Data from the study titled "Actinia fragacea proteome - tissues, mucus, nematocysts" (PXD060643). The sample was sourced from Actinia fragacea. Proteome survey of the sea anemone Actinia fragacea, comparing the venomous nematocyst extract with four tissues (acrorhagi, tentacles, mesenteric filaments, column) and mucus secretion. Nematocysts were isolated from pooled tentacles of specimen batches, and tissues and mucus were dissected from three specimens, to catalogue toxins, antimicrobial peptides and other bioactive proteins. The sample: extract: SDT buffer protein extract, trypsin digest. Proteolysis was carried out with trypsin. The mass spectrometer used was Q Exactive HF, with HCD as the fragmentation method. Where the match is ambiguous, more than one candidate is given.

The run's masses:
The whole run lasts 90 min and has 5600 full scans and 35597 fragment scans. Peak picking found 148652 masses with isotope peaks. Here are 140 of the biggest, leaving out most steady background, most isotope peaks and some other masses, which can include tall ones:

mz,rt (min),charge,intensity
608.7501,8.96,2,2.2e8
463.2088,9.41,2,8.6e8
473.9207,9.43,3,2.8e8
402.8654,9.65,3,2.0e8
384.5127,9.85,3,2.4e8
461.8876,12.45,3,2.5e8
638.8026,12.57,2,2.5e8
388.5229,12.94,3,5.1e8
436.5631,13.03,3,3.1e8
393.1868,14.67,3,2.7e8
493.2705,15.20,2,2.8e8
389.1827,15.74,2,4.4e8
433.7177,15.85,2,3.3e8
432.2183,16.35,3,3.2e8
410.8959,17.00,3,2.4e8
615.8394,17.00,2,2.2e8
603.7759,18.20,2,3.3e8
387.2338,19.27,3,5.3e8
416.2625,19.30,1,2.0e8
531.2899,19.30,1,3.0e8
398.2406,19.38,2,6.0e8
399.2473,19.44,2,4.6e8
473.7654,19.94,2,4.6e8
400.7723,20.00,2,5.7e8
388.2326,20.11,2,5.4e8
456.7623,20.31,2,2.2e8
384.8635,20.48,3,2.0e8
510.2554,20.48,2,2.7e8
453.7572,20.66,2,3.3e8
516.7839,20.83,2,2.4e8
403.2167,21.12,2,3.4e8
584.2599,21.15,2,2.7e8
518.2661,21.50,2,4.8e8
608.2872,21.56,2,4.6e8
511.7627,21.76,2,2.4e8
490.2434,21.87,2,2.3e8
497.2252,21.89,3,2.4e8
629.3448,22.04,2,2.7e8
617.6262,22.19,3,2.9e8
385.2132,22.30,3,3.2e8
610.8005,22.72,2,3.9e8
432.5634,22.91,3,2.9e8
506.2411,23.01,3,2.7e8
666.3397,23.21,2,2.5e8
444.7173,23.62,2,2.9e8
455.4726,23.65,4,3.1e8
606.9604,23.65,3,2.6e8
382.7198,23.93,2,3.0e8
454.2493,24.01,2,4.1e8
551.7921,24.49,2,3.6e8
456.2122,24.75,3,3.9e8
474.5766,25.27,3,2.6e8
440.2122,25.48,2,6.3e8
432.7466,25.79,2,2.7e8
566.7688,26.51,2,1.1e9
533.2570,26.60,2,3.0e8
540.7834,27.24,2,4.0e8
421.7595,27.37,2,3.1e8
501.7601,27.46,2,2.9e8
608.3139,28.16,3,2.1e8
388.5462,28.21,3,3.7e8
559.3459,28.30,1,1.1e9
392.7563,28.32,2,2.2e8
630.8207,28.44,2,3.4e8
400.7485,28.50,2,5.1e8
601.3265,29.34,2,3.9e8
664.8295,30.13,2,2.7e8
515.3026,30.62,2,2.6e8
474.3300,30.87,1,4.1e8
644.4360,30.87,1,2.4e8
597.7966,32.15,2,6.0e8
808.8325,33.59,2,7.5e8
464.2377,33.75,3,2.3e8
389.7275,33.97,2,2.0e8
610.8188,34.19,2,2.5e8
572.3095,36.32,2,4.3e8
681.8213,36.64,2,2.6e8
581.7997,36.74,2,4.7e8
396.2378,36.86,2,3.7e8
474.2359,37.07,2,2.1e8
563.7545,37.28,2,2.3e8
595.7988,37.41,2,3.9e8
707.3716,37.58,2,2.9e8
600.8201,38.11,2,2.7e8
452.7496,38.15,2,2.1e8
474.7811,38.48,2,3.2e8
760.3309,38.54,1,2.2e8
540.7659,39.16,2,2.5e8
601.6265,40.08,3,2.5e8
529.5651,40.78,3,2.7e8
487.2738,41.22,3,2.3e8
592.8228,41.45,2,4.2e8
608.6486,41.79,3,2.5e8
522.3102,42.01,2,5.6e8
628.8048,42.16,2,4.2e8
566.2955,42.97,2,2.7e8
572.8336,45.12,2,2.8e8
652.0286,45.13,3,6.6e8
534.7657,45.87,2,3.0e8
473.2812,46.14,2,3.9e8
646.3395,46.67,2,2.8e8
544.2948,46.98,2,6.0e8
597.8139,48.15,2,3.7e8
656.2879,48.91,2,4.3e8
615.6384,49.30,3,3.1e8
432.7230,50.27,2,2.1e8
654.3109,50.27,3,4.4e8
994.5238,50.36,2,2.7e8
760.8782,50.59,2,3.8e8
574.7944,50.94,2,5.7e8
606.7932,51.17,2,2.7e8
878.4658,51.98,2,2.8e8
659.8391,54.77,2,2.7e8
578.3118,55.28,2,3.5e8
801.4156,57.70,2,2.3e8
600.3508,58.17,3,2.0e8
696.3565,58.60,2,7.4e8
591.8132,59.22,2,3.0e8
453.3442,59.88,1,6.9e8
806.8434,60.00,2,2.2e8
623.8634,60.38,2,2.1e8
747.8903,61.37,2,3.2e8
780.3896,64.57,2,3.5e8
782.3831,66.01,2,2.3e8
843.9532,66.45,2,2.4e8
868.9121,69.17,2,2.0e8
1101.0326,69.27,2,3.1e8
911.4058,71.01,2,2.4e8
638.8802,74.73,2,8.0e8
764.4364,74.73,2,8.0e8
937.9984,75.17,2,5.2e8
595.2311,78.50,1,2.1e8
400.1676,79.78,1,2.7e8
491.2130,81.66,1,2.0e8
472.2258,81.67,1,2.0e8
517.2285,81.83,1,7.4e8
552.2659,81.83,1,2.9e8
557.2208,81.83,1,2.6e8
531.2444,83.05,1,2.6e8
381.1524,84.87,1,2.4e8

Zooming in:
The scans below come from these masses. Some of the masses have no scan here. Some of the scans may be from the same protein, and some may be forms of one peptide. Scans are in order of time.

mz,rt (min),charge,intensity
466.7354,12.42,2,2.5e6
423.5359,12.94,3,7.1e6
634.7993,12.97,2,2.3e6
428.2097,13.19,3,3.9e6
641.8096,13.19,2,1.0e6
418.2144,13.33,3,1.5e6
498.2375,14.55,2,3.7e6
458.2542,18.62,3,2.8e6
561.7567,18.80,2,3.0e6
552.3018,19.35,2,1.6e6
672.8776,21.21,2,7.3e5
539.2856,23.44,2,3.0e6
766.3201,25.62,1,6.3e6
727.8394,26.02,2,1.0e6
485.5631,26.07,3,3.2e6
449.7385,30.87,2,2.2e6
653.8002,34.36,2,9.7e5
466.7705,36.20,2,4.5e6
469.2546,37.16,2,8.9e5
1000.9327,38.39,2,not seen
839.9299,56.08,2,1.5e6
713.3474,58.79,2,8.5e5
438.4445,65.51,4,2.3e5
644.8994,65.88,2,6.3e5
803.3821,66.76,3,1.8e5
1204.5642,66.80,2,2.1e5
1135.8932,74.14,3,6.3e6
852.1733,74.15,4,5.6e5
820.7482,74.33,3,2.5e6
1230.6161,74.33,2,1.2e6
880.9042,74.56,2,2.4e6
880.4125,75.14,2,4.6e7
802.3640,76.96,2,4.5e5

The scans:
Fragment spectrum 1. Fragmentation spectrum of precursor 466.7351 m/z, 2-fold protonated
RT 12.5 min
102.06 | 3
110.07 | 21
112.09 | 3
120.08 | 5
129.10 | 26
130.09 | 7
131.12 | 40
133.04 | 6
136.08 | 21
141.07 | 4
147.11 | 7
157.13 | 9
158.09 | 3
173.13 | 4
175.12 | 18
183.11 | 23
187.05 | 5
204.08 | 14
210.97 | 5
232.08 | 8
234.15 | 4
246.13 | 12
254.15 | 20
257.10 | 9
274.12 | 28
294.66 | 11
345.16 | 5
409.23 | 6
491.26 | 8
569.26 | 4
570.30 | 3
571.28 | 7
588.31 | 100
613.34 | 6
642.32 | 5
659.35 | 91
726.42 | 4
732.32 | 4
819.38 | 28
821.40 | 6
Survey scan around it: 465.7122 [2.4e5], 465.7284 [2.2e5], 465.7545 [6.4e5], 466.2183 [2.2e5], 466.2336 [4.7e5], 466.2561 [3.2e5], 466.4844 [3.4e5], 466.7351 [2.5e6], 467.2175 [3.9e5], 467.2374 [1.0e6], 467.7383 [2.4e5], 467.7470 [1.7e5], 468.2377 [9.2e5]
Top candidate: LC[+57.0215]APSQTR
Certainty: 0.99
Protein: Uncharacterized protein LOC116294391 (LOC116294391, A0A6P8HNA2, Actinia tenebrosa)
Explained peaks: imm(R-NH3) at 112.09; imm(C(cam)) at 133.04; y1-NH3 at 158.09; y1 at 175.12; C[+57.0215]A-CO internal at 204.08; C[+57.0215]A internal at 232.08; b2 at 274.12; y5++ at 294.66; b3 at 345.16; y4 at 491.26; y5-H2O at 570.30; y5-NH3 at 571.28; y5 at 588.31; y6-NH3 at 642.32; y6 at 659.35; y7 at 819.38

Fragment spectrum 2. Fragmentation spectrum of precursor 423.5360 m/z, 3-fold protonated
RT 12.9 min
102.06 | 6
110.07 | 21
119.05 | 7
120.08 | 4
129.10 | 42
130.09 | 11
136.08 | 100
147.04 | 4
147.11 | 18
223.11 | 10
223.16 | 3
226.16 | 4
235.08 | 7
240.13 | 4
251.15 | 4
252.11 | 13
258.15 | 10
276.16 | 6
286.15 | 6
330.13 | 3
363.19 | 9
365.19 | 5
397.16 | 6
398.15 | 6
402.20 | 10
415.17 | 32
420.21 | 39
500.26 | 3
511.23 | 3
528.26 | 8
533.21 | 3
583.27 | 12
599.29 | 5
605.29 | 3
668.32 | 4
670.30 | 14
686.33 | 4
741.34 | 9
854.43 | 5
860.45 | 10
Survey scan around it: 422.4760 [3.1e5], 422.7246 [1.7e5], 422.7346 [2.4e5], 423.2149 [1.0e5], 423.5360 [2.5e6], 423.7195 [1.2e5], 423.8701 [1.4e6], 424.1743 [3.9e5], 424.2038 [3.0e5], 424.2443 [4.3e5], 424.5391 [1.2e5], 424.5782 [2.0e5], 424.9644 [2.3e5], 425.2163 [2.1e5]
Top candidate: YNHIASYGSEK
Certainty: 0.99
Protein: Elongation factor 1-beta (LOC116294457, A0A6P8HZ19, Actinia tenebrosa)
Explained peaks: imm(E) at 102.06; imm(H) at 110.07; y1-H2O at 129.10; y1-NH3 at 130.09; imm(Y) at 136.08; y1 at 147.11; HI-CO internal at 223.16; HI internal at 251.15; NH internal at 252.11; y2-H2O at 258.15; y2 at 276.16; y3 at 363.19; NHI internal at 365.19; b3-H2O at 397.16; b3-NH3 at 398.15; y4-H2O at 402.20; b3 at 415.17; y4 at 420.21; a4 at 500.26; b4-NH3 at 511.23; b4 at 528.26; y5 at 583.27; b5 at 599.29; b6-H2O at 668.32; y6 at 670.30; b6 at 686.33; y7 at 741.34; y8 at 854.43

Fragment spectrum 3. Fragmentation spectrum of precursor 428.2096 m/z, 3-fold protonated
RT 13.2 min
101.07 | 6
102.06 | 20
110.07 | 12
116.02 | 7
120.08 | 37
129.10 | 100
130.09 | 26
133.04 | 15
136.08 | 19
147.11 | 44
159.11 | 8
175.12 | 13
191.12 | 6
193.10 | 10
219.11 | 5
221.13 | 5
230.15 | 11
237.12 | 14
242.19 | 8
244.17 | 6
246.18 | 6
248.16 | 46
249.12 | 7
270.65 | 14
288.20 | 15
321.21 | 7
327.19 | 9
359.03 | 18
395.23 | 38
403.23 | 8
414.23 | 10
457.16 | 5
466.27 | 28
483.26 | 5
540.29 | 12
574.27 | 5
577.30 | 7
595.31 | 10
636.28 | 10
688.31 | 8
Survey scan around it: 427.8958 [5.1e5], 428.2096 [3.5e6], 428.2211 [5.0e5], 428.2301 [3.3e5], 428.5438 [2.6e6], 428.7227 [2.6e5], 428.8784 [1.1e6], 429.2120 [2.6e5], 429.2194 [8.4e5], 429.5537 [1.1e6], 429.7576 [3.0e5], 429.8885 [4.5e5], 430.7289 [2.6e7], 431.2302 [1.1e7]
Top candidate: LKGDC[+57.0215]NEAFTK
Certainty: 0.99
Protein: NADH dehydrogenase [ubiquinone] 1 alpha subcomplex subunit 8 (LOC116296624, A0A6P8HVU3, Actinia tenebrosa)
Explained peaks: imm(E) at 102.06; imm(F) at 120.08; y1-H2O at 129.10; y1-NH3 at 130.09; imm(C(cam)) at 133.04; y1 at 147.11; AF-CO internal at 191.12; AF internal at 219.11; FT-CO internal at 221.13; y2-H2O at 230.15; b2 at 242.19; y2 at 248.16; FT internal at 249.12; y3 at 395.23; b4 at 414.23; y4 at 466.27; b5 at 574.27; y5-H2O at 577.30; y5 at 595.31; b6 at 688.31

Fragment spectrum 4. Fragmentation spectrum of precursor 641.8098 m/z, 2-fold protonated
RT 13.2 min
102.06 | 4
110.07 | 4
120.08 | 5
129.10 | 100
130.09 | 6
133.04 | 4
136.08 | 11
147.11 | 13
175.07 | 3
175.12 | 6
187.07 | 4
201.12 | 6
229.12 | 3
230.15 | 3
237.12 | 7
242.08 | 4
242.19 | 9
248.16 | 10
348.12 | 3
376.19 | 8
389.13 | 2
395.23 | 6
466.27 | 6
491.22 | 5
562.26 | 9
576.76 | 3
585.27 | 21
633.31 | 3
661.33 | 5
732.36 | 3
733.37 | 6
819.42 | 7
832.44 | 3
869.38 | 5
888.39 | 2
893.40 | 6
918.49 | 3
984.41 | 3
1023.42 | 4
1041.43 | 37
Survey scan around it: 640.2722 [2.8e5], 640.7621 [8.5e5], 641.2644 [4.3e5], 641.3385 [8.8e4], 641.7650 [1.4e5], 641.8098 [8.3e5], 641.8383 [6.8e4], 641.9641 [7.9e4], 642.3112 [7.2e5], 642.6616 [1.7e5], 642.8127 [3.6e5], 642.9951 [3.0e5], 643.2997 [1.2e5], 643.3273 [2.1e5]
The same neutral mass as scan 3, in a different charge state and at about the same time. Recurring here: scan 3's b2, y1, y2, y3 and y4.
Top candidate: LKGDC[+57.0215]NEAFTK
Certainty: 0.99
Protein: NADH dehydrogenase [ubiquinone] 1 alpha subcomplex subunit 8 (LOC116296624, A0A6P8HVU3, Actinia tenebrosa)
Explained peaks: imm(E) at 102.06; imm(F) at 120.08; y1-H2O at 129.10; y1-NH3 at 130.09; imm(C(cam)) at 133.04; y1 at 147.11; y2-H2O at 230.15; b2 at 242.19; y2 at 248.16; y3 at 395.23; y4 at 466.27; y10-NH3++ at 576.76; y10++ at 585.27; y7 at 869.38; b8 at 888.39; y8 at 984.41; y9-H2O at 1023.42; y9 at 1041.43

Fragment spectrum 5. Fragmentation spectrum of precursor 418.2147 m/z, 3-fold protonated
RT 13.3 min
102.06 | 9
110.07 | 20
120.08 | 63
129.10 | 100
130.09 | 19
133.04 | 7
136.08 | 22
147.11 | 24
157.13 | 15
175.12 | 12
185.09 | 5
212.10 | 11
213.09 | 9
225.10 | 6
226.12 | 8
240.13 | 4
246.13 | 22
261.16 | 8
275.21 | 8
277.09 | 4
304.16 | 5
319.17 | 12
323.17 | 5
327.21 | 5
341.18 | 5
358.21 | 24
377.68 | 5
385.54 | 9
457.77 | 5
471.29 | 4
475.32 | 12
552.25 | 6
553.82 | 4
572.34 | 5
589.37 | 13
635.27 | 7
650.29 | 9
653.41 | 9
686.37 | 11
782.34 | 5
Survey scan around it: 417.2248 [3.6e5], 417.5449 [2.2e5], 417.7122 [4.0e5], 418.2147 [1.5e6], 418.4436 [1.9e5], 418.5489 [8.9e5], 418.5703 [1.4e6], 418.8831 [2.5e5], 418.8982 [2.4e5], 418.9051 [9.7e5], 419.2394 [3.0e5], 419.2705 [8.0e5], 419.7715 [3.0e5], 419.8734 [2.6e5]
Top candidate: C[+57.0215]IHSHFIPNK
Certainty: 0.99
Protein: Spermatogenesis-associated protein 20-like (LOC116302051, A0A6P8IKZ6, Actinia tenebrosa)
Explained peaks: imm(H) at 110.07; imm(F) at 120.08; y1-H2O at 129.10; y1-NH3 at 130.09; a1 at 133.04; y1 at 147.11; a2 at 246.13; y2 at 261.16; y3-NH3 at 341.18; y3 at 358.21; y4 at 471.29; b5 at 635.27; b6 at 782.34

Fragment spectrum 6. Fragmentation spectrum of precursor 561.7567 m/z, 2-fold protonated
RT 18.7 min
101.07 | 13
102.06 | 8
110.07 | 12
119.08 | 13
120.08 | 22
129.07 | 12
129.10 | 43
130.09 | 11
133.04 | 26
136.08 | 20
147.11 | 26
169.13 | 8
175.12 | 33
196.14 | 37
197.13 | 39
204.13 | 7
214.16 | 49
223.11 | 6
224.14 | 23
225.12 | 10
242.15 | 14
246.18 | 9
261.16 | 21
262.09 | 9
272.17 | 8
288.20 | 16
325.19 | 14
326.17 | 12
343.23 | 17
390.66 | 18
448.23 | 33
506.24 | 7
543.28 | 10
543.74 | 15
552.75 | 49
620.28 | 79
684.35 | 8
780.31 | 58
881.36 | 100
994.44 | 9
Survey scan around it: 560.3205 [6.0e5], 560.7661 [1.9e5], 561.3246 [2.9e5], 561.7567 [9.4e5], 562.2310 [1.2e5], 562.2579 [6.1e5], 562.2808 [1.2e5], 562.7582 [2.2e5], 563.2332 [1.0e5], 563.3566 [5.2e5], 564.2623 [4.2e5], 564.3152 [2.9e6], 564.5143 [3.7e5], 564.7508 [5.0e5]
Top candidate: QLTC[+57.0215]GDC[+57.0215]IR
Certainty: 0.99
Protein: Integrin beta (LOC116296725, A0A6P8I7I9, Actinia tenebrosa)
Explained peaks: a1 at 101.07; imm(C(cam)) at 133.04; y1 at 175.12; a2 at 214.16; b2-H2O at 224.14; b2-NH3 at 225.12; b2 at 242.15; TC[+57.0215] internal at 262.09; y2 at 288.20; b3-H2O at 325.19; b3-NH3 at 326.17; y6++ at 390.66; y3 at 448.23; parent-H2O++ at 552.75; y5 at 620.28; y6 at 780.31; y7 at 881.36; y8 at 994.44

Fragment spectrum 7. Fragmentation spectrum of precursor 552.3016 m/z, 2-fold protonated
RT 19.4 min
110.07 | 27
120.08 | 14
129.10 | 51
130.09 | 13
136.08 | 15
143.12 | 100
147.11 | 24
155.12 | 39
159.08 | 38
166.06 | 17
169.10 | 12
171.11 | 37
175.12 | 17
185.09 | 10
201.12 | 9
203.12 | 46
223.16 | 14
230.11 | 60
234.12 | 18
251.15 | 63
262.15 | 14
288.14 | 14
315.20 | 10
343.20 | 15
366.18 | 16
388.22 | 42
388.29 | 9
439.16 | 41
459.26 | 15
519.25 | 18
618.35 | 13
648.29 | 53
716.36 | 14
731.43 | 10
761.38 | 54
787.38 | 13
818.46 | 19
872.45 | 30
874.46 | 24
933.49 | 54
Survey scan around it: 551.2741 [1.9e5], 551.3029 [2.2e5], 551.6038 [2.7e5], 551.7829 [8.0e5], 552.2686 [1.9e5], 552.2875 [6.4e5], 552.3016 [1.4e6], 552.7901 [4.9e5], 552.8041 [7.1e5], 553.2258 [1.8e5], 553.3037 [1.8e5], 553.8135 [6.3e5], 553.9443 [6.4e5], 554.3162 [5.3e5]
Top candidate: AVDSLDDKIK
Certainty: 0.99
Protein: Integrin beta (LOC116296725, A0A6P8I7I9, Actinia tenebrosa)
Explained peaks: y1-H2O at 129.10; y1-NH3 at 130.09; a2 at 143.12; y1 at 147.11; b2 at 171.11; y3 at 388.29; y5 at 618.35; y6 at 731.43; y7 at 818.46; y8 at 933.49

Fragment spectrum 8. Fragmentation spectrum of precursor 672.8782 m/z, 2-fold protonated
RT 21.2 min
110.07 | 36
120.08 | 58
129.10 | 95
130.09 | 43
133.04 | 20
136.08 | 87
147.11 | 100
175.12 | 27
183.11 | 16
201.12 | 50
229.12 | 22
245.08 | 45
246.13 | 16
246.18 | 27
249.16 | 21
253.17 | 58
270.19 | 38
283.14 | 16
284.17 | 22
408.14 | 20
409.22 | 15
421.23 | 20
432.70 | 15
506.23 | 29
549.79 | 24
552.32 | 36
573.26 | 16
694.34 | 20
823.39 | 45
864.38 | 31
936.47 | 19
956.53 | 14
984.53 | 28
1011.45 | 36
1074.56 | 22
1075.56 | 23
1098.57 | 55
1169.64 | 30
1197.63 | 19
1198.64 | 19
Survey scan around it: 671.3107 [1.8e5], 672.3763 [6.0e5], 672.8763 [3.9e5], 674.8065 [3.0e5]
Top candidate: LRPGQPSTFNVK with an M+1 precursor
Certainty: 0.90
Protein: Integrin beta (LOC116296725, A0A6P8I7I9, Actinia tenebrosa)
Explained peaks: imm(F) at 120.08; y1-H2O at 129.10; y1-NH3 at 130.09; y1 at 147.11; y2 at 246.18; b2-NH3 at 253.17; b2 at 270.19; PGQ internal at 283.14; b10++ at 549.79; b5 at 552.32; a9 at 956.53; b9 at 984.53; y10 at 1074.56; y10 isotope at 1075.56; b10 at 1098.57; a11 at 1169.64; b11 at 1197.63; b11 isotope at 1198.64

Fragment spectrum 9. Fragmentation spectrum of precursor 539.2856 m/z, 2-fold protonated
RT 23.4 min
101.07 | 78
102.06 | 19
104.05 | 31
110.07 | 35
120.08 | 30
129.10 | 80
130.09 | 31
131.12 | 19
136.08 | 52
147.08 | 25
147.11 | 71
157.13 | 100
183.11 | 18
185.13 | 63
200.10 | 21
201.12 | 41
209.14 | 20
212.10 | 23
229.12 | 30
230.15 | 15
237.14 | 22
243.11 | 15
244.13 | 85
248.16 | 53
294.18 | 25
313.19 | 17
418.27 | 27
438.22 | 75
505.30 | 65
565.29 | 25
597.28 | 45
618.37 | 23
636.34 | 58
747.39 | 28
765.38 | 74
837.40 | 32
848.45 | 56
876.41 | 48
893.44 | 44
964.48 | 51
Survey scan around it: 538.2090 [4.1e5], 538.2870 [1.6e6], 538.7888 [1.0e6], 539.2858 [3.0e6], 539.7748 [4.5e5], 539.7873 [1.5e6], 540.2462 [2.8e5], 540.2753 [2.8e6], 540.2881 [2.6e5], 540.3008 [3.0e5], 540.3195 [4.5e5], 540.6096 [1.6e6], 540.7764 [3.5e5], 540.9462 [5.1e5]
Top candidate: LAQEMSGITK
Certainty: 0.99
Protein: Integrin beta (LOC116296725, A0A6P8I7I9, Actinia tenebrosa)
Explained peaks: imm(Q) at 101.07; imm(E) at 102.06; imm(M) at 104.05; y1-H2O at 129.10; y1-NH3 at 130.09; y1 at 147.11; a2 at 157.13; b2 at 185.13; AQ internal at 200.10; y2-H2O at 230.15; y2 at 248.16; b3 at 313.19; y4 at 418.27; y8-H2O++ at 438.22; y5 at 505.30; y6 at 636.34; y7 at 765.38; y8-NH3 at 876.41; y8 at 893.44; y9 at 964.48

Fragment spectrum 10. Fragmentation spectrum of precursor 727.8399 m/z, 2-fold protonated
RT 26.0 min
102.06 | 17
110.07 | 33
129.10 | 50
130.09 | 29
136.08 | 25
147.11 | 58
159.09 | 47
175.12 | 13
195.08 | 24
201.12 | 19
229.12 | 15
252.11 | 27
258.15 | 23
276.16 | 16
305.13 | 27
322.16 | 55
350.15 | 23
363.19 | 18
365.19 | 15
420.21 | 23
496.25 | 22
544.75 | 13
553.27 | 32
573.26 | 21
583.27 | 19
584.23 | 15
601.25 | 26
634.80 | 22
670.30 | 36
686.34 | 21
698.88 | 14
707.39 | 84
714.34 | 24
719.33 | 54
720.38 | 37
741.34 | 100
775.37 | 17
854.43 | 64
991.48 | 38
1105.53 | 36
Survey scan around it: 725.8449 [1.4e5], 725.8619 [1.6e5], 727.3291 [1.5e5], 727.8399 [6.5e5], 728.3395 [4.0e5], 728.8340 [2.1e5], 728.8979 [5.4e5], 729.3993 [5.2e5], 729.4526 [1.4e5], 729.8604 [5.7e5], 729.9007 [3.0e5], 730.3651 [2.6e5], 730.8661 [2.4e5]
Compared with scan 2, the neutral mass is about 186.08 Da heavier. The peaks in common include scan 2's y1, y2, y3, y4, y5, y6, y7 and y8. Moved by the same mass: that scan's b3 to 601.25 (b4 here), b4 to 714.34 (b5 here).
Top candidate: WYNHIASYGSEK
Certainty: 0.99
Protein: Elongation factor 1-beta (LOC116294457, A0A6P8HZ19, Actinia tenebrosa)
Explained peaks: imm(E) at 102.06; imm(H) at 110.07; y1-H2O at 129.10; y1-NH3 at 130.09; imm(Y) at 136.08; y1 at 147.11; imm(W) at 159.09; NH internal at 252.11; y2-H2O at 258.15; y2 at 276.16; a2 at 322.16; b2 at 350.15; y3 at 363.19; NHI internal at 365.19; y4 at 420.21; y9++ at 496.25; y10-NH3++ at 544.75; y10++ at 553.27; a4 at 573.26; y5 at 583.27; b4-NH3 at 584.23; b4 at 601.25; y11++ at 634.80; y6 at 670.30; a5 at 686.34; b5 at 714.34; parent-NH3++ at 719.33; y7 at 741.34; y8 at 854.43; y9 at 991.48; y10 at 1105.53

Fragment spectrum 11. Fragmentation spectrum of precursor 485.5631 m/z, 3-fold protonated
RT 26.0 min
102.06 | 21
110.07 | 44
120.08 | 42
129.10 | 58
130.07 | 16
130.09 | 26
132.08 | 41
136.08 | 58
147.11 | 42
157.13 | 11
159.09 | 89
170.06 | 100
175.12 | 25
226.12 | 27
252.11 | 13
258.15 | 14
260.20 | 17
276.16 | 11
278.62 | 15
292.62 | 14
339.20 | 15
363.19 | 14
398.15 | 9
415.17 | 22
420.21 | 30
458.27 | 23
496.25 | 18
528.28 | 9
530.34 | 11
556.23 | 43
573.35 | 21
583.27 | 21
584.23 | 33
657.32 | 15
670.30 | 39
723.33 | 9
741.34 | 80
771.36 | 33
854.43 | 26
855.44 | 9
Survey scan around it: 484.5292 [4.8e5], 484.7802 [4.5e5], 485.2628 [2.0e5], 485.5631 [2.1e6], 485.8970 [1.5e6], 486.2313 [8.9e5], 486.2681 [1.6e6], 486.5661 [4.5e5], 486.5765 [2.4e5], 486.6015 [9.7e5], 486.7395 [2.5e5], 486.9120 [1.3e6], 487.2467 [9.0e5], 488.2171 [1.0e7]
Same neutral mass as scan 10, in a different charge state and at about the same time. Recurring here: scan 10's y2, y3, y4, y5, y6, y7, y8 and y9++.
Top candidate: WYNHIASYGSEK
Certainty: 0.99
Protein: Elongation factor 1-beta (LOC116294457, A0A6P8HZ19, Actinia tenebrosa)
Explained peaks: imm(E) at 102.06; imm(H) at 110.07; y1-H2O at 129.10; y1-NH3 at 130.09; imm(Y) at 136.08; y1 at 147.11; imm(W) at 159.09; NH internal at 252.11; y2-H2O at 258.15; y2 at 276.16; b4-NH3++ at 292.62; y3 at 363.19; YNH internal at 415.17; y4 at 420.21; y9++ at 496.25; y5 at 583.27; b4-NH3 at 584.23; y6 at 670.30; y7-H2O at 723.33; y7 at 741.34; y8 at 854.43

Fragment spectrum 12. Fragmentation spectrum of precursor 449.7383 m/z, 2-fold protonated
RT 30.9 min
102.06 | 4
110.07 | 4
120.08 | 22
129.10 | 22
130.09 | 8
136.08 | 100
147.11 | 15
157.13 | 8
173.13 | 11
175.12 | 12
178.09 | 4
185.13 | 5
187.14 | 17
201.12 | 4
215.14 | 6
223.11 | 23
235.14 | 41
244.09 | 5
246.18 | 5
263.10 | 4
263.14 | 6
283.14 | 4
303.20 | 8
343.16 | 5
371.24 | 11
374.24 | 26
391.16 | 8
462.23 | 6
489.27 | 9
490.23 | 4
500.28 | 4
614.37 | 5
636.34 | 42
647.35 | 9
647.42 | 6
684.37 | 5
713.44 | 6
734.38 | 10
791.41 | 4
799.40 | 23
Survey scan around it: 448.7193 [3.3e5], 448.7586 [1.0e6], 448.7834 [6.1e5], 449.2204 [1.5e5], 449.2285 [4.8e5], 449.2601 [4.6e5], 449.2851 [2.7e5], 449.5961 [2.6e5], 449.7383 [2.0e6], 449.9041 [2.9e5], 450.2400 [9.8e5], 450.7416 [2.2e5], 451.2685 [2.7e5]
Top candidate: VYFDAGVK
Certainty: 0.99
Protein: Uncharacterized protein LOC116294391 (LOC116294391, A0A6P8HNA2, Actinia tenebrosa)
Explained peaks: imm(F) at 120.08; y1-H2O at 129.10; y1-NH3 at 130.09; imm(Y) at 136.08; y1 at 147.11; a2 at 235.14; DAG internal at 244.09; y2 at 246.18; FD internal at 263.10; b2 at 263.14; y3 at 303.20; DAGV internal at 343.16; y4 at 374.24; FDAG internal at 391.16; y5 at 489.27; y6 at 636.34; y7 at 799.40

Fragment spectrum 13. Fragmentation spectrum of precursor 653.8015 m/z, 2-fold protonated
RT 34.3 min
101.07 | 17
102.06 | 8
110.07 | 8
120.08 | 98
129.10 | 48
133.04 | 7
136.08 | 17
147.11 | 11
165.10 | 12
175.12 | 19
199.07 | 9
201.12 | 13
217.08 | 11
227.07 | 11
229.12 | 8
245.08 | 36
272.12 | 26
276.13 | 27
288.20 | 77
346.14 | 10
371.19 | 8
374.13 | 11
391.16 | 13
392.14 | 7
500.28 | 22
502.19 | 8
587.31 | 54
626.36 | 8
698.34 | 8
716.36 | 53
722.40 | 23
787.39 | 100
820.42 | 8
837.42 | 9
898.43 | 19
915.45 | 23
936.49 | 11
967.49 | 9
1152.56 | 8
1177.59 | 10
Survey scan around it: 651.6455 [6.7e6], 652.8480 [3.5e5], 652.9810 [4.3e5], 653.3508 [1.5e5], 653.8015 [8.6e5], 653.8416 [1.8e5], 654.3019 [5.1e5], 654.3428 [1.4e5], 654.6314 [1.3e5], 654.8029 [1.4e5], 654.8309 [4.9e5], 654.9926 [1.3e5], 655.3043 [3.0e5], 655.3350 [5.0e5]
Top candidate: EDFQAESPDLR
Certainty: 0.99
Protein: Uncharacterized protein LOC116294391 (LOC116294391, A0A6P8HNA2, Actinia tenebrosa)
Explained peaks: imm(Q) at 101.07; a1 at 102.06; imm(F) at 120.08; y1 at 175.12; DL-CO internal at 201.12; a2 at 217.08; b2-H2O at 227.07; DL internal at 229.12; b2 at 245.08; FQ internal at 276.13; y2 at 288.20; b3-H2O at 374.13; DFQ internal at 391.16; b3 at 392.14; y4 at 500.28; b4-H2O at 502.19; y5 at 587.31; y6-H2O at 698.34; y6 at 716.36; y7 at 787.39; y8-NH3 at 898.43; y8 at 915.45

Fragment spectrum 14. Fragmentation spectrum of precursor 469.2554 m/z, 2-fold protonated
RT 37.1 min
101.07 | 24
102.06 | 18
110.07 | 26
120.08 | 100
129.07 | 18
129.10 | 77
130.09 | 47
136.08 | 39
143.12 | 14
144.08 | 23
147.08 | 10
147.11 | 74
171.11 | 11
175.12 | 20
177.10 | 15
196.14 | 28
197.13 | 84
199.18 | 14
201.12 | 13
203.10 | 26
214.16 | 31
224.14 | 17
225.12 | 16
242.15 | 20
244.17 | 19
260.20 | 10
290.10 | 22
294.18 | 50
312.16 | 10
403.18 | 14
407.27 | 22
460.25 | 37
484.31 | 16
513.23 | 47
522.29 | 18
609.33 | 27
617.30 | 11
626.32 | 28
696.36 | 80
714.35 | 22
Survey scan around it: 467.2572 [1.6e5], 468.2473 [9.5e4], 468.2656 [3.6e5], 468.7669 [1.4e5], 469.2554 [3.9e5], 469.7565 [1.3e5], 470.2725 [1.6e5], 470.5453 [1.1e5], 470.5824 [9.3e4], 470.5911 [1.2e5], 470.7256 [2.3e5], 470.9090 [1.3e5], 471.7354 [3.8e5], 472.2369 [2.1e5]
Top candidate: QLSSDLFK
Certainty: 0.99
Protein: Malate synthase (LOC116307235, A0A6P8J861, Actinia tenebrosa)
Explained peaks: a1 at 101.07; imm(F) at 120.08; y1-H2O at 129.10; y1-NH3 at 130.09; y1 at 147.11; LS internal at 201.12; a2 at 214.16; b2-H2O at 224.14; b2-NH3 at 225.12; b2 at 242.15; SSD internal at 290.10; y2 at 294.18; b3-NH3 at 312.16; LSSD internal at 403.18; y3 at 407.27; parent-H2O++ at 460.25; b5-H2O at 513.23; y4 at 522.29; y5 at 609.33; b6-H2O at 626.32; y6 at 696.36

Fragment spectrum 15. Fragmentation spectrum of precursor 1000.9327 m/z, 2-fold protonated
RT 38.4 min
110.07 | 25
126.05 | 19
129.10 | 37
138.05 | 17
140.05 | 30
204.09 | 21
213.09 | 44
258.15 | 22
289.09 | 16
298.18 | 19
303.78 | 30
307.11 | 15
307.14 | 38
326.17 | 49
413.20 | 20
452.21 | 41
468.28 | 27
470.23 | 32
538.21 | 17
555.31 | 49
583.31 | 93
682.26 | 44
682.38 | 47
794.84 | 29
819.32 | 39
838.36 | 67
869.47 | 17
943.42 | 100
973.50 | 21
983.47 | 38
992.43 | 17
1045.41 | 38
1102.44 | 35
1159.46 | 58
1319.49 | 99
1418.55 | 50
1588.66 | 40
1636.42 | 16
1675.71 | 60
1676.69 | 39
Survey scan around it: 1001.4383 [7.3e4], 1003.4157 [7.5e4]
Top candidate: DPISGLVC[+57.0215]GGPEHGSC[+57.0215]AC[+57.0215]K
Certainty: 0.99
Protein: Integrin beta (LOC116296725, A0A6P8I7I9, Actinia tenebrosa)
Explained peaks: imm(H) at 110.07; y1-H2O at 129.10; b2 at 213.09; ISG internal at 258.15; a3 at 298.18; y2 at 307.14; b3 at 326.17; b4 at 413.20; b5-H2O at 452.21; PISGL internal at 468.28; b5 at 470.23; y4 at 538.21; a6 at 555.31; b6 at 583.31; y6 at 682.26; b7 at 682.38; y15++ at 794.84; y7 at 819.32; y16++ at 838.36; y18++ at 943.42; parent-NH3++ at 992.43; y9 at 1045.41; y10 at 1102.44; y11 at 1159.46; y12 at 1319.49; y13 at 1418.55; y15 at 1588.66; y16 at 1675.71; b17-H2O at 1676.69

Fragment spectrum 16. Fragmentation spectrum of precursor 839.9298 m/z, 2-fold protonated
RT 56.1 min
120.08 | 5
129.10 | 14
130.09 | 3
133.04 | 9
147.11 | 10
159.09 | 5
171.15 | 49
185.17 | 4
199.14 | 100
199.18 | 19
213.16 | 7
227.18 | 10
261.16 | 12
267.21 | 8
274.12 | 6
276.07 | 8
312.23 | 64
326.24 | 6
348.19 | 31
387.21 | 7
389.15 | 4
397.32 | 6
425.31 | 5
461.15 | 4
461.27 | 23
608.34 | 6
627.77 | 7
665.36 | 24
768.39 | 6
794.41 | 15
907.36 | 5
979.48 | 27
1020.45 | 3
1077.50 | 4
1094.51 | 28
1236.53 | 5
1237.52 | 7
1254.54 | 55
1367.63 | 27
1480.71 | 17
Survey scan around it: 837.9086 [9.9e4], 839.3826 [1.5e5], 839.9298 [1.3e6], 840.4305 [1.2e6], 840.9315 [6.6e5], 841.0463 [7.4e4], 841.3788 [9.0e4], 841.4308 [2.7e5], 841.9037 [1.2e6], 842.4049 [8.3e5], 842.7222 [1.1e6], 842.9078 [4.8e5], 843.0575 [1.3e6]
Top candidate: VVLLC[+57.0215]DGQEGFLSNK
Certainty: 0.99
Protein: Spermatogenesis-associated protein 20-like (LOC116302051, A0A6P8IKZ6, Actinia tenebrosa)
Explained peaks: imm(F) at 120.08; y1-H2O at 129.10; y1-NH3 at 130.09; imm(C(cam)) at 133.04; y1 at 147.11; a2 at 171.15; VL-CO internal at 185.17; b2 at 199.14; LL-CO internal at 199.18; VL internal at 213.16; LL internal at 227.18; y2 at 261.16; LC[+57.0215] internal at 274.12; C[+57.0215]D internal at 276.07; b3 at 312.23; VLL internal at 326.24; y3 at 348.19; LLC[+57.0215] internal at 387.21; LC[+57.0215]D internal at 389.15; a4 at 397.32; b4 at 425.31; C[+57.0215]DGQ internal at 461.15; y4 at 461.27; y5 at 608.34; y11++ at 627.77; y6 at 665.36; y7 at 794.41; y9 at 979.48; y10 at 1094.51; y11-H2O at 1236.53; y11-NH3 at 1237.52; y11 at 1254.54; y12 at 1367.63; y13 at 1480.71

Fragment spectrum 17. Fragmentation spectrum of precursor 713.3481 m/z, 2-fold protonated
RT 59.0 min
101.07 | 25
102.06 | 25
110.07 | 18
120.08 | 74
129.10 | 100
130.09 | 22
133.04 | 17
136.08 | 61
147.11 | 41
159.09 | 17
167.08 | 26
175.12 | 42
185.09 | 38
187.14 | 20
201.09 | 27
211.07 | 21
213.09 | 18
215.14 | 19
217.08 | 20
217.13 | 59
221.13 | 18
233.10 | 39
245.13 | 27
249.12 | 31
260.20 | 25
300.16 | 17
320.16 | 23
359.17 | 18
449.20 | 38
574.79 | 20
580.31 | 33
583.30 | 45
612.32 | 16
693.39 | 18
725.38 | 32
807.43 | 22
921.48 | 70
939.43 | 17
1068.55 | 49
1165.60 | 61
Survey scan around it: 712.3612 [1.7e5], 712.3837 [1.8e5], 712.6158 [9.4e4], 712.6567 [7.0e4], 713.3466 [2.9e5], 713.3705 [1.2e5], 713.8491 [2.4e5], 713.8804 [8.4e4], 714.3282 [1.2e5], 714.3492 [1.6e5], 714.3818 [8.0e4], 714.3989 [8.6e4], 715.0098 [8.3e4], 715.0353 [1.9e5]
Top candidate: EMPFNNLYLER
Certainty: 0.99
Protein: NADH dehydrogenase [ubiquinone] 1 beta subcomplex subunit 8, mitochondrial-like (LOC116288201, A0A6P8HE19, Actinia tenebrosa)
Explained peaks: a1 at 102.06; imm(F) at 120.08; imm(Y) at 136.08; y1 at 175.12; PF-CO internal at 217.13; a2 at 233.10; PF internal at 245.13; PFN internal at 359.17; y9-NH3++ at 574.79; y4 at 580.31; y9++ at 583.30; y5 at 693.39; y6 at 807.43; y7 at 921.48; y8 at 1068.55; y9 at 1165.60

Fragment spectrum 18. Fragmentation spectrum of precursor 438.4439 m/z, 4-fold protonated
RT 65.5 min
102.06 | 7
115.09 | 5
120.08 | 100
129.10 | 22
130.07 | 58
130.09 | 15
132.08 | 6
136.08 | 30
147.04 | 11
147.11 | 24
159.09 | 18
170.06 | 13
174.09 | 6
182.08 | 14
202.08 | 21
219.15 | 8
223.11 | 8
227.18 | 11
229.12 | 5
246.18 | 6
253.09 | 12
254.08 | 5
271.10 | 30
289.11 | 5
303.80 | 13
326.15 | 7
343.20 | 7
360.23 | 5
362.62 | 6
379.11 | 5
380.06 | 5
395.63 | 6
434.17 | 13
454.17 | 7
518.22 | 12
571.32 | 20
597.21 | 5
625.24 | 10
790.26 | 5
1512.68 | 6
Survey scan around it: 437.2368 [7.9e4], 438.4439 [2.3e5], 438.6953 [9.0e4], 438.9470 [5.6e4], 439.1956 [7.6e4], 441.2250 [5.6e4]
Top candidate: unassigned

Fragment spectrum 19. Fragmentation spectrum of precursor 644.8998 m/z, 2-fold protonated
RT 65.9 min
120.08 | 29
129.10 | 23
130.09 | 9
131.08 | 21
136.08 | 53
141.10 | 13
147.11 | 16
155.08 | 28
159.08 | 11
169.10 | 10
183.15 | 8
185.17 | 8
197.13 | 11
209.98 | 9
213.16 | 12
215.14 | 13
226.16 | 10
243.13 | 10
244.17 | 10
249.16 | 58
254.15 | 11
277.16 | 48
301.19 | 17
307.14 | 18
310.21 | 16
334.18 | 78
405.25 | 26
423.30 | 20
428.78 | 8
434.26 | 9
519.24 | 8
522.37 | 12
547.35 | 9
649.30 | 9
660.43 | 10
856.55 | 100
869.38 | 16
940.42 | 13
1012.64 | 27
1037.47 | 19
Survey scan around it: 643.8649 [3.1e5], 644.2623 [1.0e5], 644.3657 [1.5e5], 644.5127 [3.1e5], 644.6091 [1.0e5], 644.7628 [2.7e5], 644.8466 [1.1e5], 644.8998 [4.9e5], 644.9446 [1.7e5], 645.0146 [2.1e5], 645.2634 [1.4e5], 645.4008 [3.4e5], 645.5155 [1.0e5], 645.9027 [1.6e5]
Top candidate: LYGVPVLLVTSK
Certainty: 0.99
Protein: ADP-ribosylation factor-like protein 3 (LOC116303450, A0A6P8IR22, Actinia tenebrosa)
Explained peaks: y1-H2O at 129.10; y1-NH3 at 130.09; imm(Y) at 136.08; y1 at 147.11; VL-CO internal at 185.17; VP internal at 197.13; VL internal at 213.16; a2 at 249.16; GVP internal at 254.15; b2 at 277.16; PVL internal at 310.21; b3 at 334.18; PVLL internal at 423.30; y8++ at 428.78; y4 at 434.26; PVLLV internal at 522.37; y5 at 547.35; y6 at 660.43; y8 at 856.55; y10 at 1012.64

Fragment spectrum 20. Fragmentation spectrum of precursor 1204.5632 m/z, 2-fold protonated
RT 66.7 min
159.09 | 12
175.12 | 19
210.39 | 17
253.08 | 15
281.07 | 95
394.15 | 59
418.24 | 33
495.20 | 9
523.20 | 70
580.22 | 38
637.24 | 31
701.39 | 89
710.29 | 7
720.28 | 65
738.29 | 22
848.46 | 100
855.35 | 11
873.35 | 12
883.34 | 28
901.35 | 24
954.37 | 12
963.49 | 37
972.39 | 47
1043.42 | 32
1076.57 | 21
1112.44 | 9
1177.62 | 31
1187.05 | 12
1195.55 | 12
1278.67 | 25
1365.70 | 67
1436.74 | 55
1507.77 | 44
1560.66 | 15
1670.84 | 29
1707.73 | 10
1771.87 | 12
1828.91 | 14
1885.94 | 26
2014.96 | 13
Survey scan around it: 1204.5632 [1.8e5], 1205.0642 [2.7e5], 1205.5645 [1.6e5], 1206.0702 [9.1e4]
Top candidate: C[+39.9949]HLEGGTYAASTTLDFPSVGSVR
Certainty: 0.75
Protein: Integrin beta (LOC116296725, A0A6P8I7I9, Actinia tenebrosa), if the peptide is right
Explained peaks: y1 at 175.12; a2 at 253.08; b2 at 281.07; b3 at 394.15; y4 at 418.24; a4 at 495.20; b4 at 523.20; b5 at 580.22; b6 at 637.24; y7 at 701.39; a7 at 710.29; b7-H2O at 720.28; b7 at 738.29; y8 at 848.46; a8 at 873.35; b8-H2O at 883.34; b8 at 901.35; b9-H2O at 954.37; y9 at 963.49; b9 at 972.39; b10 at 1043.42; y10 at 1076.57; b11-H2O at 1112.44; y11 at 1177.62; parent-H2O++ at 1195.55; y12 at 1278.67; y13 at 1365.70; y14 at 1436.74; y15 at 1507.77; b15 at 1560.66; y16 at 1670.84; b16 at 1707.73; y17 at 1771.87; y18 at 1828.91; y19 at 1885.94; y20 at 2014.96

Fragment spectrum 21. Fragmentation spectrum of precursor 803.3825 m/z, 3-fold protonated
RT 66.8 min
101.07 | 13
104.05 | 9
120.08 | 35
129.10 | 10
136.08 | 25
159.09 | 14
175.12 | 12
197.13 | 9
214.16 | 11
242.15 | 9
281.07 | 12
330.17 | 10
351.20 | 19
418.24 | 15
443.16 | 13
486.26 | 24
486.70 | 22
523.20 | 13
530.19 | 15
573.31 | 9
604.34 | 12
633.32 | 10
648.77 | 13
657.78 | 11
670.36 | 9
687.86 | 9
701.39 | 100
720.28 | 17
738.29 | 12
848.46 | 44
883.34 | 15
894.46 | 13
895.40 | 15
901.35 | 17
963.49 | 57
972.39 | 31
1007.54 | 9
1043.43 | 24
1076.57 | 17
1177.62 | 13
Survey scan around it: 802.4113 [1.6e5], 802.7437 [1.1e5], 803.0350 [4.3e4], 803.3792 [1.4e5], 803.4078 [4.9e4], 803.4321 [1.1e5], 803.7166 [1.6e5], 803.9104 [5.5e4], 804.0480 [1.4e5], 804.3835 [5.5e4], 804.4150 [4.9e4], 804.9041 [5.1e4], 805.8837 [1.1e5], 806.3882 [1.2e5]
Top candidate: C[+39.9949]HLEGGTYAASTTLDFPSVGSVR
Certainty: 0.75
Protein: Integrin beta (LOC116296725, A0A6P8I7I9, Actinia tenebrosa), if the peptide is right
Explained peaks: imm(F) at 120.08; imm(Y) at 136.08; y1 at 175.12; b2 at 281.07; TLD internal at 330.17; y7++ at 351.20; y4 at 418.24; b9++ at 486.70; b4 at 523.20; y6 at 604.34; b13-H2O++ at 657.78; y7 at 701.39; b7-H2O at 720.28; b7 at 738.29; y8 at 848.46; b8-H2O at 883.34; b8 at 901.35; y9 at 963.49; b9 at 972.39; b10 at 1043.43; y10 at 1076.57; y11 at 1177.62

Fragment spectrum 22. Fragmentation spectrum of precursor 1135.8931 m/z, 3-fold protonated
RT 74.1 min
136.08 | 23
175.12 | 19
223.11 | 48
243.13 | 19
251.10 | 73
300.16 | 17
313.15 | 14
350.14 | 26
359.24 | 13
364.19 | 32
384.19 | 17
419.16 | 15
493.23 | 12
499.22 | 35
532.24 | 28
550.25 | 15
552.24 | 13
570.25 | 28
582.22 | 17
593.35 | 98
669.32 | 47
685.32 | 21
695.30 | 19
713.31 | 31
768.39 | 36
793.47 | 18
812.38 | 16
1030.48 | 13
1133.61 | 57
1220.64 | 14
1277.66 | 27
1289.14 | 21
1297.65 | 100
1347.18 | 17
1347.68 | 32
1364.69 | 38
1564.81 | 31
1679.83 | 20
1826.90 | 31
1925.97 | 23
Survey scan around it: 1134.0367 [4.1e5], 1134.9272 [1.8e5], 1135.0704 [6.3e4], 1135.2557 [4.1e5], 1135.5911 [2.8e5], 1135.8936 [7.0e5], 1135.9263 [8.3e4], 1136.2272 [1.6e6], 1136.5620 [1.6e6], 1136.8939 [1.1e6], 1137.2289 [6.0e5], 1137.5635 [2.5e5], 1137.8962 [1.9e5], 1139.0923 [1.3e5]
Top candidate: SYIEGYVPSQADAVVFDSLSGSPNESLPHALR
Certainty: 0.99
Protein: Elongation factor 1-beta (LOC116294457, A0A6P8HZ19, Actinia tenebrosa)
Explained peaks: imm(Y) at 136.08; y1 at 175.12; a2 at 223.11; IE internal at 243.13; b2 at 251.10; IEG internal at 300.16; PSQ internal at 313.15; EGY internal at 350.14; y3 at 359.24; b3 at 364.19; PSQA internal at 384.19; b4 at 493.23; PSQAD internal at 499.22; b5-H2O at 532.24; b5 at 550.25; PSQADA internal at 570.25; y5 at 593.35; a6 at 685.32; b6-H2O at 695.30; b6 at 713.31; y7 at 793.47; b7 at 812.38; y10 at 1133.61; y11 at 1220.64; y12 at 1277.66; y25-NH3++ at 1289.14; y25++ at 1297.65; y26++ at 1347.18; y26++ isotope at 1347.68; y13 at 1364.69; y15 at 1564.81; y16 at 1679.83; y17 at 1826.90; y18 at 1925.97

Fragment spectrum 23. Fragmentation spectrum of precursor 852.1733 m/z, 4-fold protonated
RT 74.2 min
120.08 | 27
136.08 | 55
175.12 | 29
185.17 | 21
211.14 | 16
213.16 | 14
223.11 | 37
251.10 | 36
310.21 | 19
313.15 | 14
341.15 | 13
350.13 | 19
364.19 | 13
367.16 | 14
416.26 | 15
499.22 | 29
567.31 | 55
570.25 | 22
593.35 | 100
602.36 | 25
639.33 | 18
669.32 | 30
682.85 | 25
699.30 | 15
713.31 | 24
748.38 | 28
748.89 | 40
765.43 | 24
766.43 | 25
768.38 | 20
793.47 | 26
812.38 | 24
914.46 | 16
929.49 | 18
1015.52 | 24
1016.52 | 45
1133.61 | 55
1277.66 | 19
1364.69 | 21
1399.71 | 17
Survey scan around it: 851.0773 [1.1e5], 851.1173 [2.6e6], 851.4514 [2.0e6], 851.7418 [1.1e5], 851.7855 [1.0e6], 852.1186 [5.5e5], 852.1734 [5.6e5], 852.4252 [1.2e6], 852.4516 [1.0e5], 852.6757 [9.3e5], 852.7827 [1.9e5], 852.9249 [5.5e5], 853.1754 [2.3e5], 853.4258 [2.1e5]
The same neutral mass as scan 22, at another charge and at about the same time. Shared peaks include scan 22's b6, b7, y1, y5, y7, y10, y12 and y13.
Top candidate: SYIEGYVPSQADAVVFDSLSGSPNESLPHALR
Certainty: 0.90
Protein: Elongation factor 1-beta (LOC116294457, A0A6P8HZ19, Actinia tenebrosa)
Explained peaks: imm(F) at 120.08; imm(Y) at 136.08; y1 at 175.12; LP internal at 211.14; a2 at 223.11; b2 at 251.10; PSQ internal at 313.15; PNE internal at 341.15; EGY internal at 350.13; b3 at 364.19; PSQAD internal at 499.22; y10++ at 567.31; PSQADA internal at 570.25; y5 at 593.35; y12++ at 639.33; y13++ at 682.85; b6 at 713.31; y7 at 793.47; b7 at 812.38; y10 at 1133.61; y12 at 1277.66; y13 at 1364.69

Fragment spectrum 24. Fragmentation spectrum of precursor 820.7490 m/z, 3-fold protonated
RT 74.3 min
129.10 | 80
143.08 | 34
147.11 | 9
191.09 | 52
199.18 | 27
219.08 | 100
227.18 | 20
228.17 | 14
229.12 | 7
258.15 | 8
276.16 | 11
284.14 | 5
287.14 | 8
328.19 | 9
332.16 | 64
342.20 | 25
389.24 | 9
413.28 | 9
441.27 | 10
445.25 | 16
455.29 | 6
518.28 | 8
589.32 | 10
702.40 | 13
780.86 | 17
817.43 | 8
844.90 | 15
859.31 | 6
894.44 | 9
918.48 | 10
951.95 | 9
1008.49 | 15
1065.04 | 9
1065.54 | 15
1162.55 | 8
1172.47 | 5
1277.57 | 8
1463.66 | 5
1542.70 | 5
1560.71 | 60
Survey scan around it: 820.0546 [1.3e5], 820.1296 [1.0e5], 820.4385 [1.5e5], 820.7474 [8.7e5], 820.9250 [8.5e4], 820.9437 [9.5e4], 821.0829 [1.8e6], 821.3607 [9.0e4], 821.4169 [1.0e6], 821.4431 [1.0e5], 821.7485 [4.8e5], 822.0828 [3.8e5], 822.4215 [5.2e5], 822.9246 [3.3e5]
Top candidate: SMIILDVKPWDDETDLAEIEK
Certainty: 0.99
Protein: Elongation factor 1-beta (LOC116294457, A0A6P8HZ19, Actinia tenebrosa)
Explained peaks: y1-H2O at 129.10; y1 at 147.11; a2 at 191.09; II-CO internal at 199.18; b2 at 219.08; II internal at 227.18; VK internal at 228.17; LD internal at 229.12; y2-H2O at 258.15; y2 at 276.16; PW internal at 284.14; LDV internal at 328.19; b3 at 332.16; ILD internal at 342.20; y3 at 389.24; ILDV internal at 441.27; b4 at 445.25; IILD internal at 455.29; y4 at 518.28; y5 at 589.32; y6 at 702.40; y13++ at 780.86; y7 at 817.43; y14++ at 844.90; y15++ at 894.44; y8 at 918.48; y16++ at 951.95; y17++ at 1008.49; y18++ at 1065.04; y18++ isotope at 1065.54; y10 at 1162.55; y11 at 1277.57; y12 at 1463.66; y13-H2O at 1542.70; y13 at 1560.71

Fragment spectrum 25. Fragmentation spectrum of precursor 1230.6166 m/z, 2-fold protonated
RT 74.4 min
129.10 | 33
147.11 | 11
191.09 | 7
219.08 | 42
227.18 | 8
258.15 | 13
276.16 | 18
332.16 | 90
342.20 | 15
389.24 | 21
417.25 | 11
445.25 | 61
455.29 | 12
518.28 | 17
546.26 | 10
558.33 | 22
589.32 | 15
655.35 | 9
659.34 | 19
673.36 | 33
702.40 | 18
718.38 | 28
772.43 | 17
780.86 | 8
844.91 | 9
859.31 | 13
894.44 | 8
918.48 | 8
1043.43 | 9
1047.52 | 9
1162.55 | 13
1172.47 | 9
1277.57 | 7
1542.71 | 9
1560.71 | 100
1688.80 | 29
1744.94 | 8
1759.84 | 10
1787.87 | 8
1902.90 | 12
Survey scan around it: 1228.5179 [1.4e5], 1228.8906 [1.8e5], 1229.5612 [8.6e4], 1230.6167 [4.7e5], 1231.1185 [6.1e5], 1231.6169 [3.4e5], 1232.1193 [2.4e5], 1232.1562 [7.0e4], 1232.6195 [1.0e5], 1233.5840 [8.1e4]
Same neutral mass as scan 24, in a different charge state and at about the same time. The peaks in common include that scan's y6, y8, y10, y11, y13, y13++, y14++ and y15++.
Top candidate: SMIILDVKPWDDETDLAEIEK
Certainty: 0.99
Protein: Elongation factor 1-beta (LOC116294457, A0A6P8HZ19, Actinia tenebrosa)
Explained peaks: y1-H2O at 129.10; y1 at 147.11; a2 at 191.09; b2 at 219.08; II internal at 227.18; y2-H2O at 258.15; y2 at 276.16; b3 at 332.16; ILD internal at 342.20; y3 at 389.24; a4 at 417.25; b4 at 445.25; IILD internal at 455.29; y4 at 518.28; b5 at 558.33; y5 at 589.32; b6-H2O at 655.35; b6 at 673.36; y6 at 702.40; b7 at 772.43; y13++ at 780.86; y14++ at 844.91; y15++ at 894.44; y8 at 918.48; y9 at 1047.52; y10 at 1162.55; y11 at 1277.57; y13-H2O at 1542.71; y13 at 1560.71; y14 at 1688.80; y15 at 1787.87; y16 at 1902.90

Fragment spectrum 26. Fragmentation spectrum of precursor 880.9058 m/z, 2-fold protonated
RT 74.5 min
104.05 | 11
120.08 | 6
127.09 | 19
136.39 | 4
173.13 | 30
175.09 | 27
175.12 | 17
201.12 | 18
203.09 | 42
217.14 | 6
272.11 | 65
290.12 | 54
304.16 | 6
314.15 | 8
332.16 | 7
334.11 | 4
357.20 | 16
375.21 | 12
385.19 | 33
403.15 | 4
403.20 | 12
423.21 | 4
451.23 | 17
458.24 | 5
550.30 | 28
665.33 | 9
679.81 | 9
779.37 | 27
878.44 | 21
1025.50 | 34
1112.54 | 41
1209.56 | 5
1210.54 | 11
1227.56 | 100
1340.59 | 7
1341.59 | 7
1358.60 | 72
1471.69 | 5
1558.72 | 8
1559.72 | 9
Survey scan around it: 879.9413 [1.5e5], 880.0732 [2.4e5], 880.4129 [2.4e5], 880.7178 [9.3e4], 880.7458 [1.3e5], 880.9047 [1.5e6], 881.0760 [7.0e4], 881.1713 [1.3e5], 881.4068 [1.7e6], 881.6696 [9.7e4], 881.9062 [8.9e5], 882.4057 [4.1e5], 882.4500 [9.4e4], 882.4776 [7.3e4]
Top candidate: AMSIMN[+0.9840]SFVNDVFER
Certainty: 0.99
Protein: Histone H4 (LOC116289407, A0A6P8H706, Actinia tenebrosa)
Explained peaks: imm(M) at 104.05; imm(F) at 120.08; SI-CO internal at 173.13; a2 at 175.09; y1 at 175.12; SI internal at 201.12; b2 at 203.09; b3-H2O at 272.11; b3 at 290.12; y2 at 304.16; MSI-H2O internal at 314.15; MSI internal at 332.16; MN[+0.9840]S internal at 334.11; a4 at 375.21; b4-H2O at 385.19; b4 at 403.20; y3 at 451.23; y4 at 550.30; y5 at 665.33; y11++ at 679.81; y6 at 779.37; y7 at 878.44; y8 at 1025.50; y9 at 1112.54; y10-H2O at 1209.56; y10-NH3 at 1210.54; y10 at 1227.56; y11-H2O at 1340.59; y11-H2O isotope at 1341.59; y11 at 1358.60; y12 at 1471.69; y13 at 1558.72; y13 isotope at 1559.72

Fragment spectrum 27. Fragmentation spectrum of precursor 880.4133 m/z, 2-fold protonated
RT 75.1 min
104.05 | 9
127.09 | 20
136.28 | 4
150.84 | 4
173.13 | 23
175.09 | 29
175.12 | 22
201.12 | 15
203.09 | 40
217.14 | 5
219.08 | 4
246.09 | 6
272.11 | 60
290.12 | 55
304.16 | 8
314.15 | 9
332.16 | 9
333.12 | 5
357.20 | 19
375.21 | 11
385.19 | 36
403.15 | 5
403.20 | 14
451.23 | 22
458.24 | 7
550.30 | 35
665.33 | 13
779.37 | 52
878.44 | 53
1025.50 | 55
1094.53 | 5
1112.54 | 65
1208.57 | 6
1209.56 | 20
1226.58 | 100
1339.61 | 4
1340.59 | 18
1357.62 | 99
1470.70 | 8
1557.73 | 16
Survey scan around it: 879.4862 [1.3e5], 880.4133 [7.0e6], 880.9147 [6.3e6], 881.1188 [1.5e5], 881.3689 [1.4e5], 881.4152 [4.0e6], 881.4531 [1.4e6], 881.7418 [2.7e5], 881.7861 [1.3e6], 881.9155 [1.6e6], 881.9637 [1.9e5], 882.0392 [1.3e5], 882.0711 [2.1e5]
Against scan 26, this peptide measures about 0.98 Da lighter. The peaks in common include scan 26's y2, y3, y4, y5, y6, y7, y8 and y9. Shifted by that mass: scan 26's y10 to 1226.58, y11 to 1357.62, y12 to 1470.70, y13 to 1557.73.
Top candidate: AMSIMNSFVNDVFER
Certainty: 0.99
Protein: Histone H4 (LOC116289407, A0A6P8H706, Actinia tenebrosa)
Explained peaks: imm(M) at 104.05; SI-CO internal at 173.13; a2 at 175.09; y1 at 175.12; SI internal at 201.12; b2 at 203.09; MS internal at 219.08; MN internal at 246.09; b3-H2O at 272.11; b3 at 290.12; y2 at 304.16; MSI-H2O internal at 314.15; MSI internal at 332.16; MNS internal at 333.12; a4 at 375.21; b4-H2O at 385.19; b4 at 403.20; y3 at 451.23; y4 at 550.30; y5 at 665.33; y6 at 779.37; y7 at 878.44; y8 at 1025.50; y9-H2O at 1094.53; y9 at 1112.54; y10-H2O at 1208.57; y10-NH3 at 1209.56; y10 at 1226.58; y11-H2O at 1339.61; y11-NH3 at 1340.59; y11 at 1357.62; y12 at 1470.70; y13 at 1557.73

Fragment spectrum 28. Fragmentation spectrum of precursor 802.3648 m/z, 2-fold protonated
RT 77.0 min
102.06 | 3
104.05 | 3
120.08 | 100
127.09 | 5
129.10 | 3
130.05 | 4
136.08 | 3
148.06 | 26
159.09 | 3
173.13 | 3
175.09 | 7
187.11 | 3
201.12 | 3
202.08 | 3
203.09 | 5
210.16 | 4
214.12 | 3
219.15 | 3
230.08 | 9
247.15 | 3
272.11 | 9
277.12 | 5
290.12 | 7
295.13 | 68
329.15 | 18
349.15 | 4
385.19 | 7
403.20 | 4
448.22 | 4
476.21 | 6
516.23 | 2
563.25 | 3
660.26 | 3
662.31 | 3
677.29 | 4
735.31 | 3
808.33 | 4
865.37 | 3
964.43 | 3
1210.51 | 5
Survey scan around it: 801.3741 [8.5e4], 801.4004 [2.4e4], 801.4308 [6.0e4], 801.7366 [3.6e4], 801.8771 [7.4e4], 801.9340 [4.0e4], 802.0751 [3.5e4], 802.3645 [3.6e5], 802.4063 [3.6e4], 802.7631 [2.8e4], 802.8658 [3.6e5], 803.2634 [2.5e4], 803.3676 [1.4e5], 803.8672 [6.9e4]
Against scan 27, this peptide measures about 156.10 Da lighter. The peaks in common include that scan's b2, b3 and b4. Shifted by that mass: scan 27's y2 to 148.06 (y1 here), y3 to 295.13 (y2 here).
Top candidate: AMSIMNSFVNDVFE
Certainty: 0.99
Protein: Histone H4 (LOC116289407, A0A6P8H706, Actinia tenebrosa)
Explained peaks: imm(E) at 102.06; imm(M) at 104.05; imm(F) at 120.08; y1-H2O at 130.05; y1 at 148.06; SI-CO internal at 173.13; a2 at 175.09; SI internal at 201.12; NS internal at 202.08; b2 at 203.09; VN internal at 214.12; FV-CO internal at 219.15; ND internal at 230.08; FV internal at 247.15; b3-H2O at 272.11; y2-H2O at 277.12; b3 at 290.12; y2 at 295.13; VND internal at 329.15; NSF internal at 349.15; b4-H2O at 385.19; b4 at 403.20; NSFV internal at 448.22; FVND internal at 476.21; b5-H2O at 516.23; b7 at 735.31; b9-NH3 at 964.43; b11 at 1210.51

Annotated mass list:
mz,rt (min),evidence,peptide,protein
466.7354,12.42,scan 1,LC[+57.0215]APSQTR,Uncharacterized protein LOC116294391 (A0A6P8HNA2)
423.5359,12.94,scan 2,YNHIASYGSEK,Elongation factor 1-beta (A0A6P8HZ19)
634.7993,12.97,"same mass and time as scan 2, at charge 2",YNHIASYGSEK,Elongation factor 1-beta (A0A6P8HZ19)
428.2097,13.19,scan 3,LKGDC[+57.0215]NEAFTK,NADH dehydrogenase [ubiquinone] 1 alpha subcomplex subunit 8 (A0A6P8HVU3)
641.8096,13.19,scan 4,LKGDC[+57.0215]NEAFTK,NADH dehydrogenase [ubiquinone] 1 alpha subcomplex subunit 8 (A0A6P8HVU3)
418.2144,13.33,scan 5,C[+57.0215]IHSHFIPNK,Spermatogenesis-associated protein 20-like (A0A6P8IKZ6)
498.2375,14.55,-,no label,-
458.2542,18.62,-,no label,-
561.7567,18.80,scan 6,QLTC[+57.0215]GDC[+57.0215]IR,Integrin beta (A0A6P8I7I9)
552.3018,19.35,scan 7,AVDSLDDKIK,Integrin beta (A0A6P8I7I9)
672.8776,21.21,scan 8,LRPGQPSTFNVK with an M+1 precursor,Integrin beta (A0A6P8I7I9)
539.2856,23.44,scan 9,LAQEMSGITK,Integrin beta (A0A6P8I7I9)
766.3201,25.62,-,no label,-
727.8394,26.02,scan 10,WYNHIASYGSEK,Elongation factor 1-beta (A0A6P8HZ19)
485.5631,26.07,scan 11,WYNHIASYGSEK,Elongation factor 1-beta (A0A6P8HZ19)
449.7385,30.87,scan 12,VYFDAGVK,Uncharacterized protein LOC116294391 (A0A6P8HNA2)
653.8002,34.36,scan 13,EDFQAESPDLR,Uncharacterized protein LOC116294391 (A0A6P8HNA2)
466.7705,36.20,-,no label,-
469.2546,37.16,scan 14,QLSSDLFK,Malate synthase (A0A6P8J861)
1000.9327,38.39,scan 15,DPISGLVC[+57.0215]GGPEHGSC[+57.0215]AC[+57.0215]K,Integrin beta (A0A6P8I7I9)
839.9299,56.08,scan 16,VVLLC[+57.0215]DGQEGFLSNK,Spermatogenesis-associated protein 20-like (A0A6P8IKZ6)
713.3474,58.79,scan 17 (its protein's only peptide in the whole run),EMPFNNLYLER,"NADH dehydrogenase [ubiquinone] 1 beta subcomplex subunit 8, mitochondrial-like (A0A6P8HE19) (rests on one peptide)"
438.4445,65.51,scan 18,no label,-
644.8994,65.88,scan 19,LYGVPVLLVTSK,ADP-ribosylation factor-like protein 3 (A0A6P8IR22)
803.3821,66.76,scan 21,C[+39.9949]HLEGGTYAASTTLDFPSVGSVR (uncertain),"Integrin beta (A0A6P8I7I9), if the peptide is right"
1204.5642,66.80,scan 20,C[+39.9949]HLEGGTYAASTTLDFPSVGSVR (uncertain),"Integrin beta (A0A6P8I7I9), if the peptide is right"
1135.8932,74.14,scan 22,SYIEGYVPSQADAVVFDSLSGSPNESLPHALR,Elongation factor 1-beta (A0A6P8HZ19)
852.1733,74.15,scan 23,SYIEGYVPSQADAVVFDSLSGSPNESLPHALR,Elongation factor 1-beta (A0A6P8HZ19)
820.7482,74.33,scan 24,SMIILDVKPWDDETDLAEIEK,Elongation factor 1-beta (A0A6P8HZ19)
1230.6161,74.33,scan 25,SMIILDVKPWDDETDLAEIEK,Elongation factor 1-beta (A0A6P8HZ19)
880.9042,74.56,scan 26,AMSIMN[+0.9840]SFVNDVFER,Histone H4 (A0A6P8H706)
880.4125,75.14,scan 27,AMSIMNSFVNDVFER,Histone H4 (A0A6P8H706)
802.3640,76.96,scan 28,AMSIMNSFVNDVFE,Histone H4 (A0A6P8H706)

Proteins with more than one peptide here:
- Scans 1, 12 and 13: 3 peptides of Uncharacterized protein LOC116294391 (LOC116294391, A0A6P8HNA2, Actinia tenebrosa). These scans cover residues 348-355, 432-439 and 536-546 of its 606 residues.
- Scans 2, 10, 11, 22, 23, 24 and 25: 4 peptides of Elongation factor 1-beta (LOC116294457, A0A6P8HZ19, Actinia tenebrosa). These scans cover residues 23-66 and 141-161 of its 226 residues.
- Scans 5 and 16: 2 peptides of Spermatogenesis-associated protein 20-like (LOC116302051, A0A6P8IKZ6, Actinia tenebrosa). These scans cover residues 725-749 of its 789 residues.
- Scans 6, 7, 8, 9 and 15: 5 peptides of Integrin beta (LOC116296725, A0A6P8I7I9, Actinia tenebrosa). These scans cover residues 31-39, 85-94, 104-115, 150-159 and 564-582 of its 798 residues. Scans 20 and 21 may belong here too.
- Scans 26, 27 and 28: 2 peptides of Histone H4 (LOC116289407, A0A6P8H706, Actinia tenebrosa). These scans cover residues 159-173 of its 226 residues.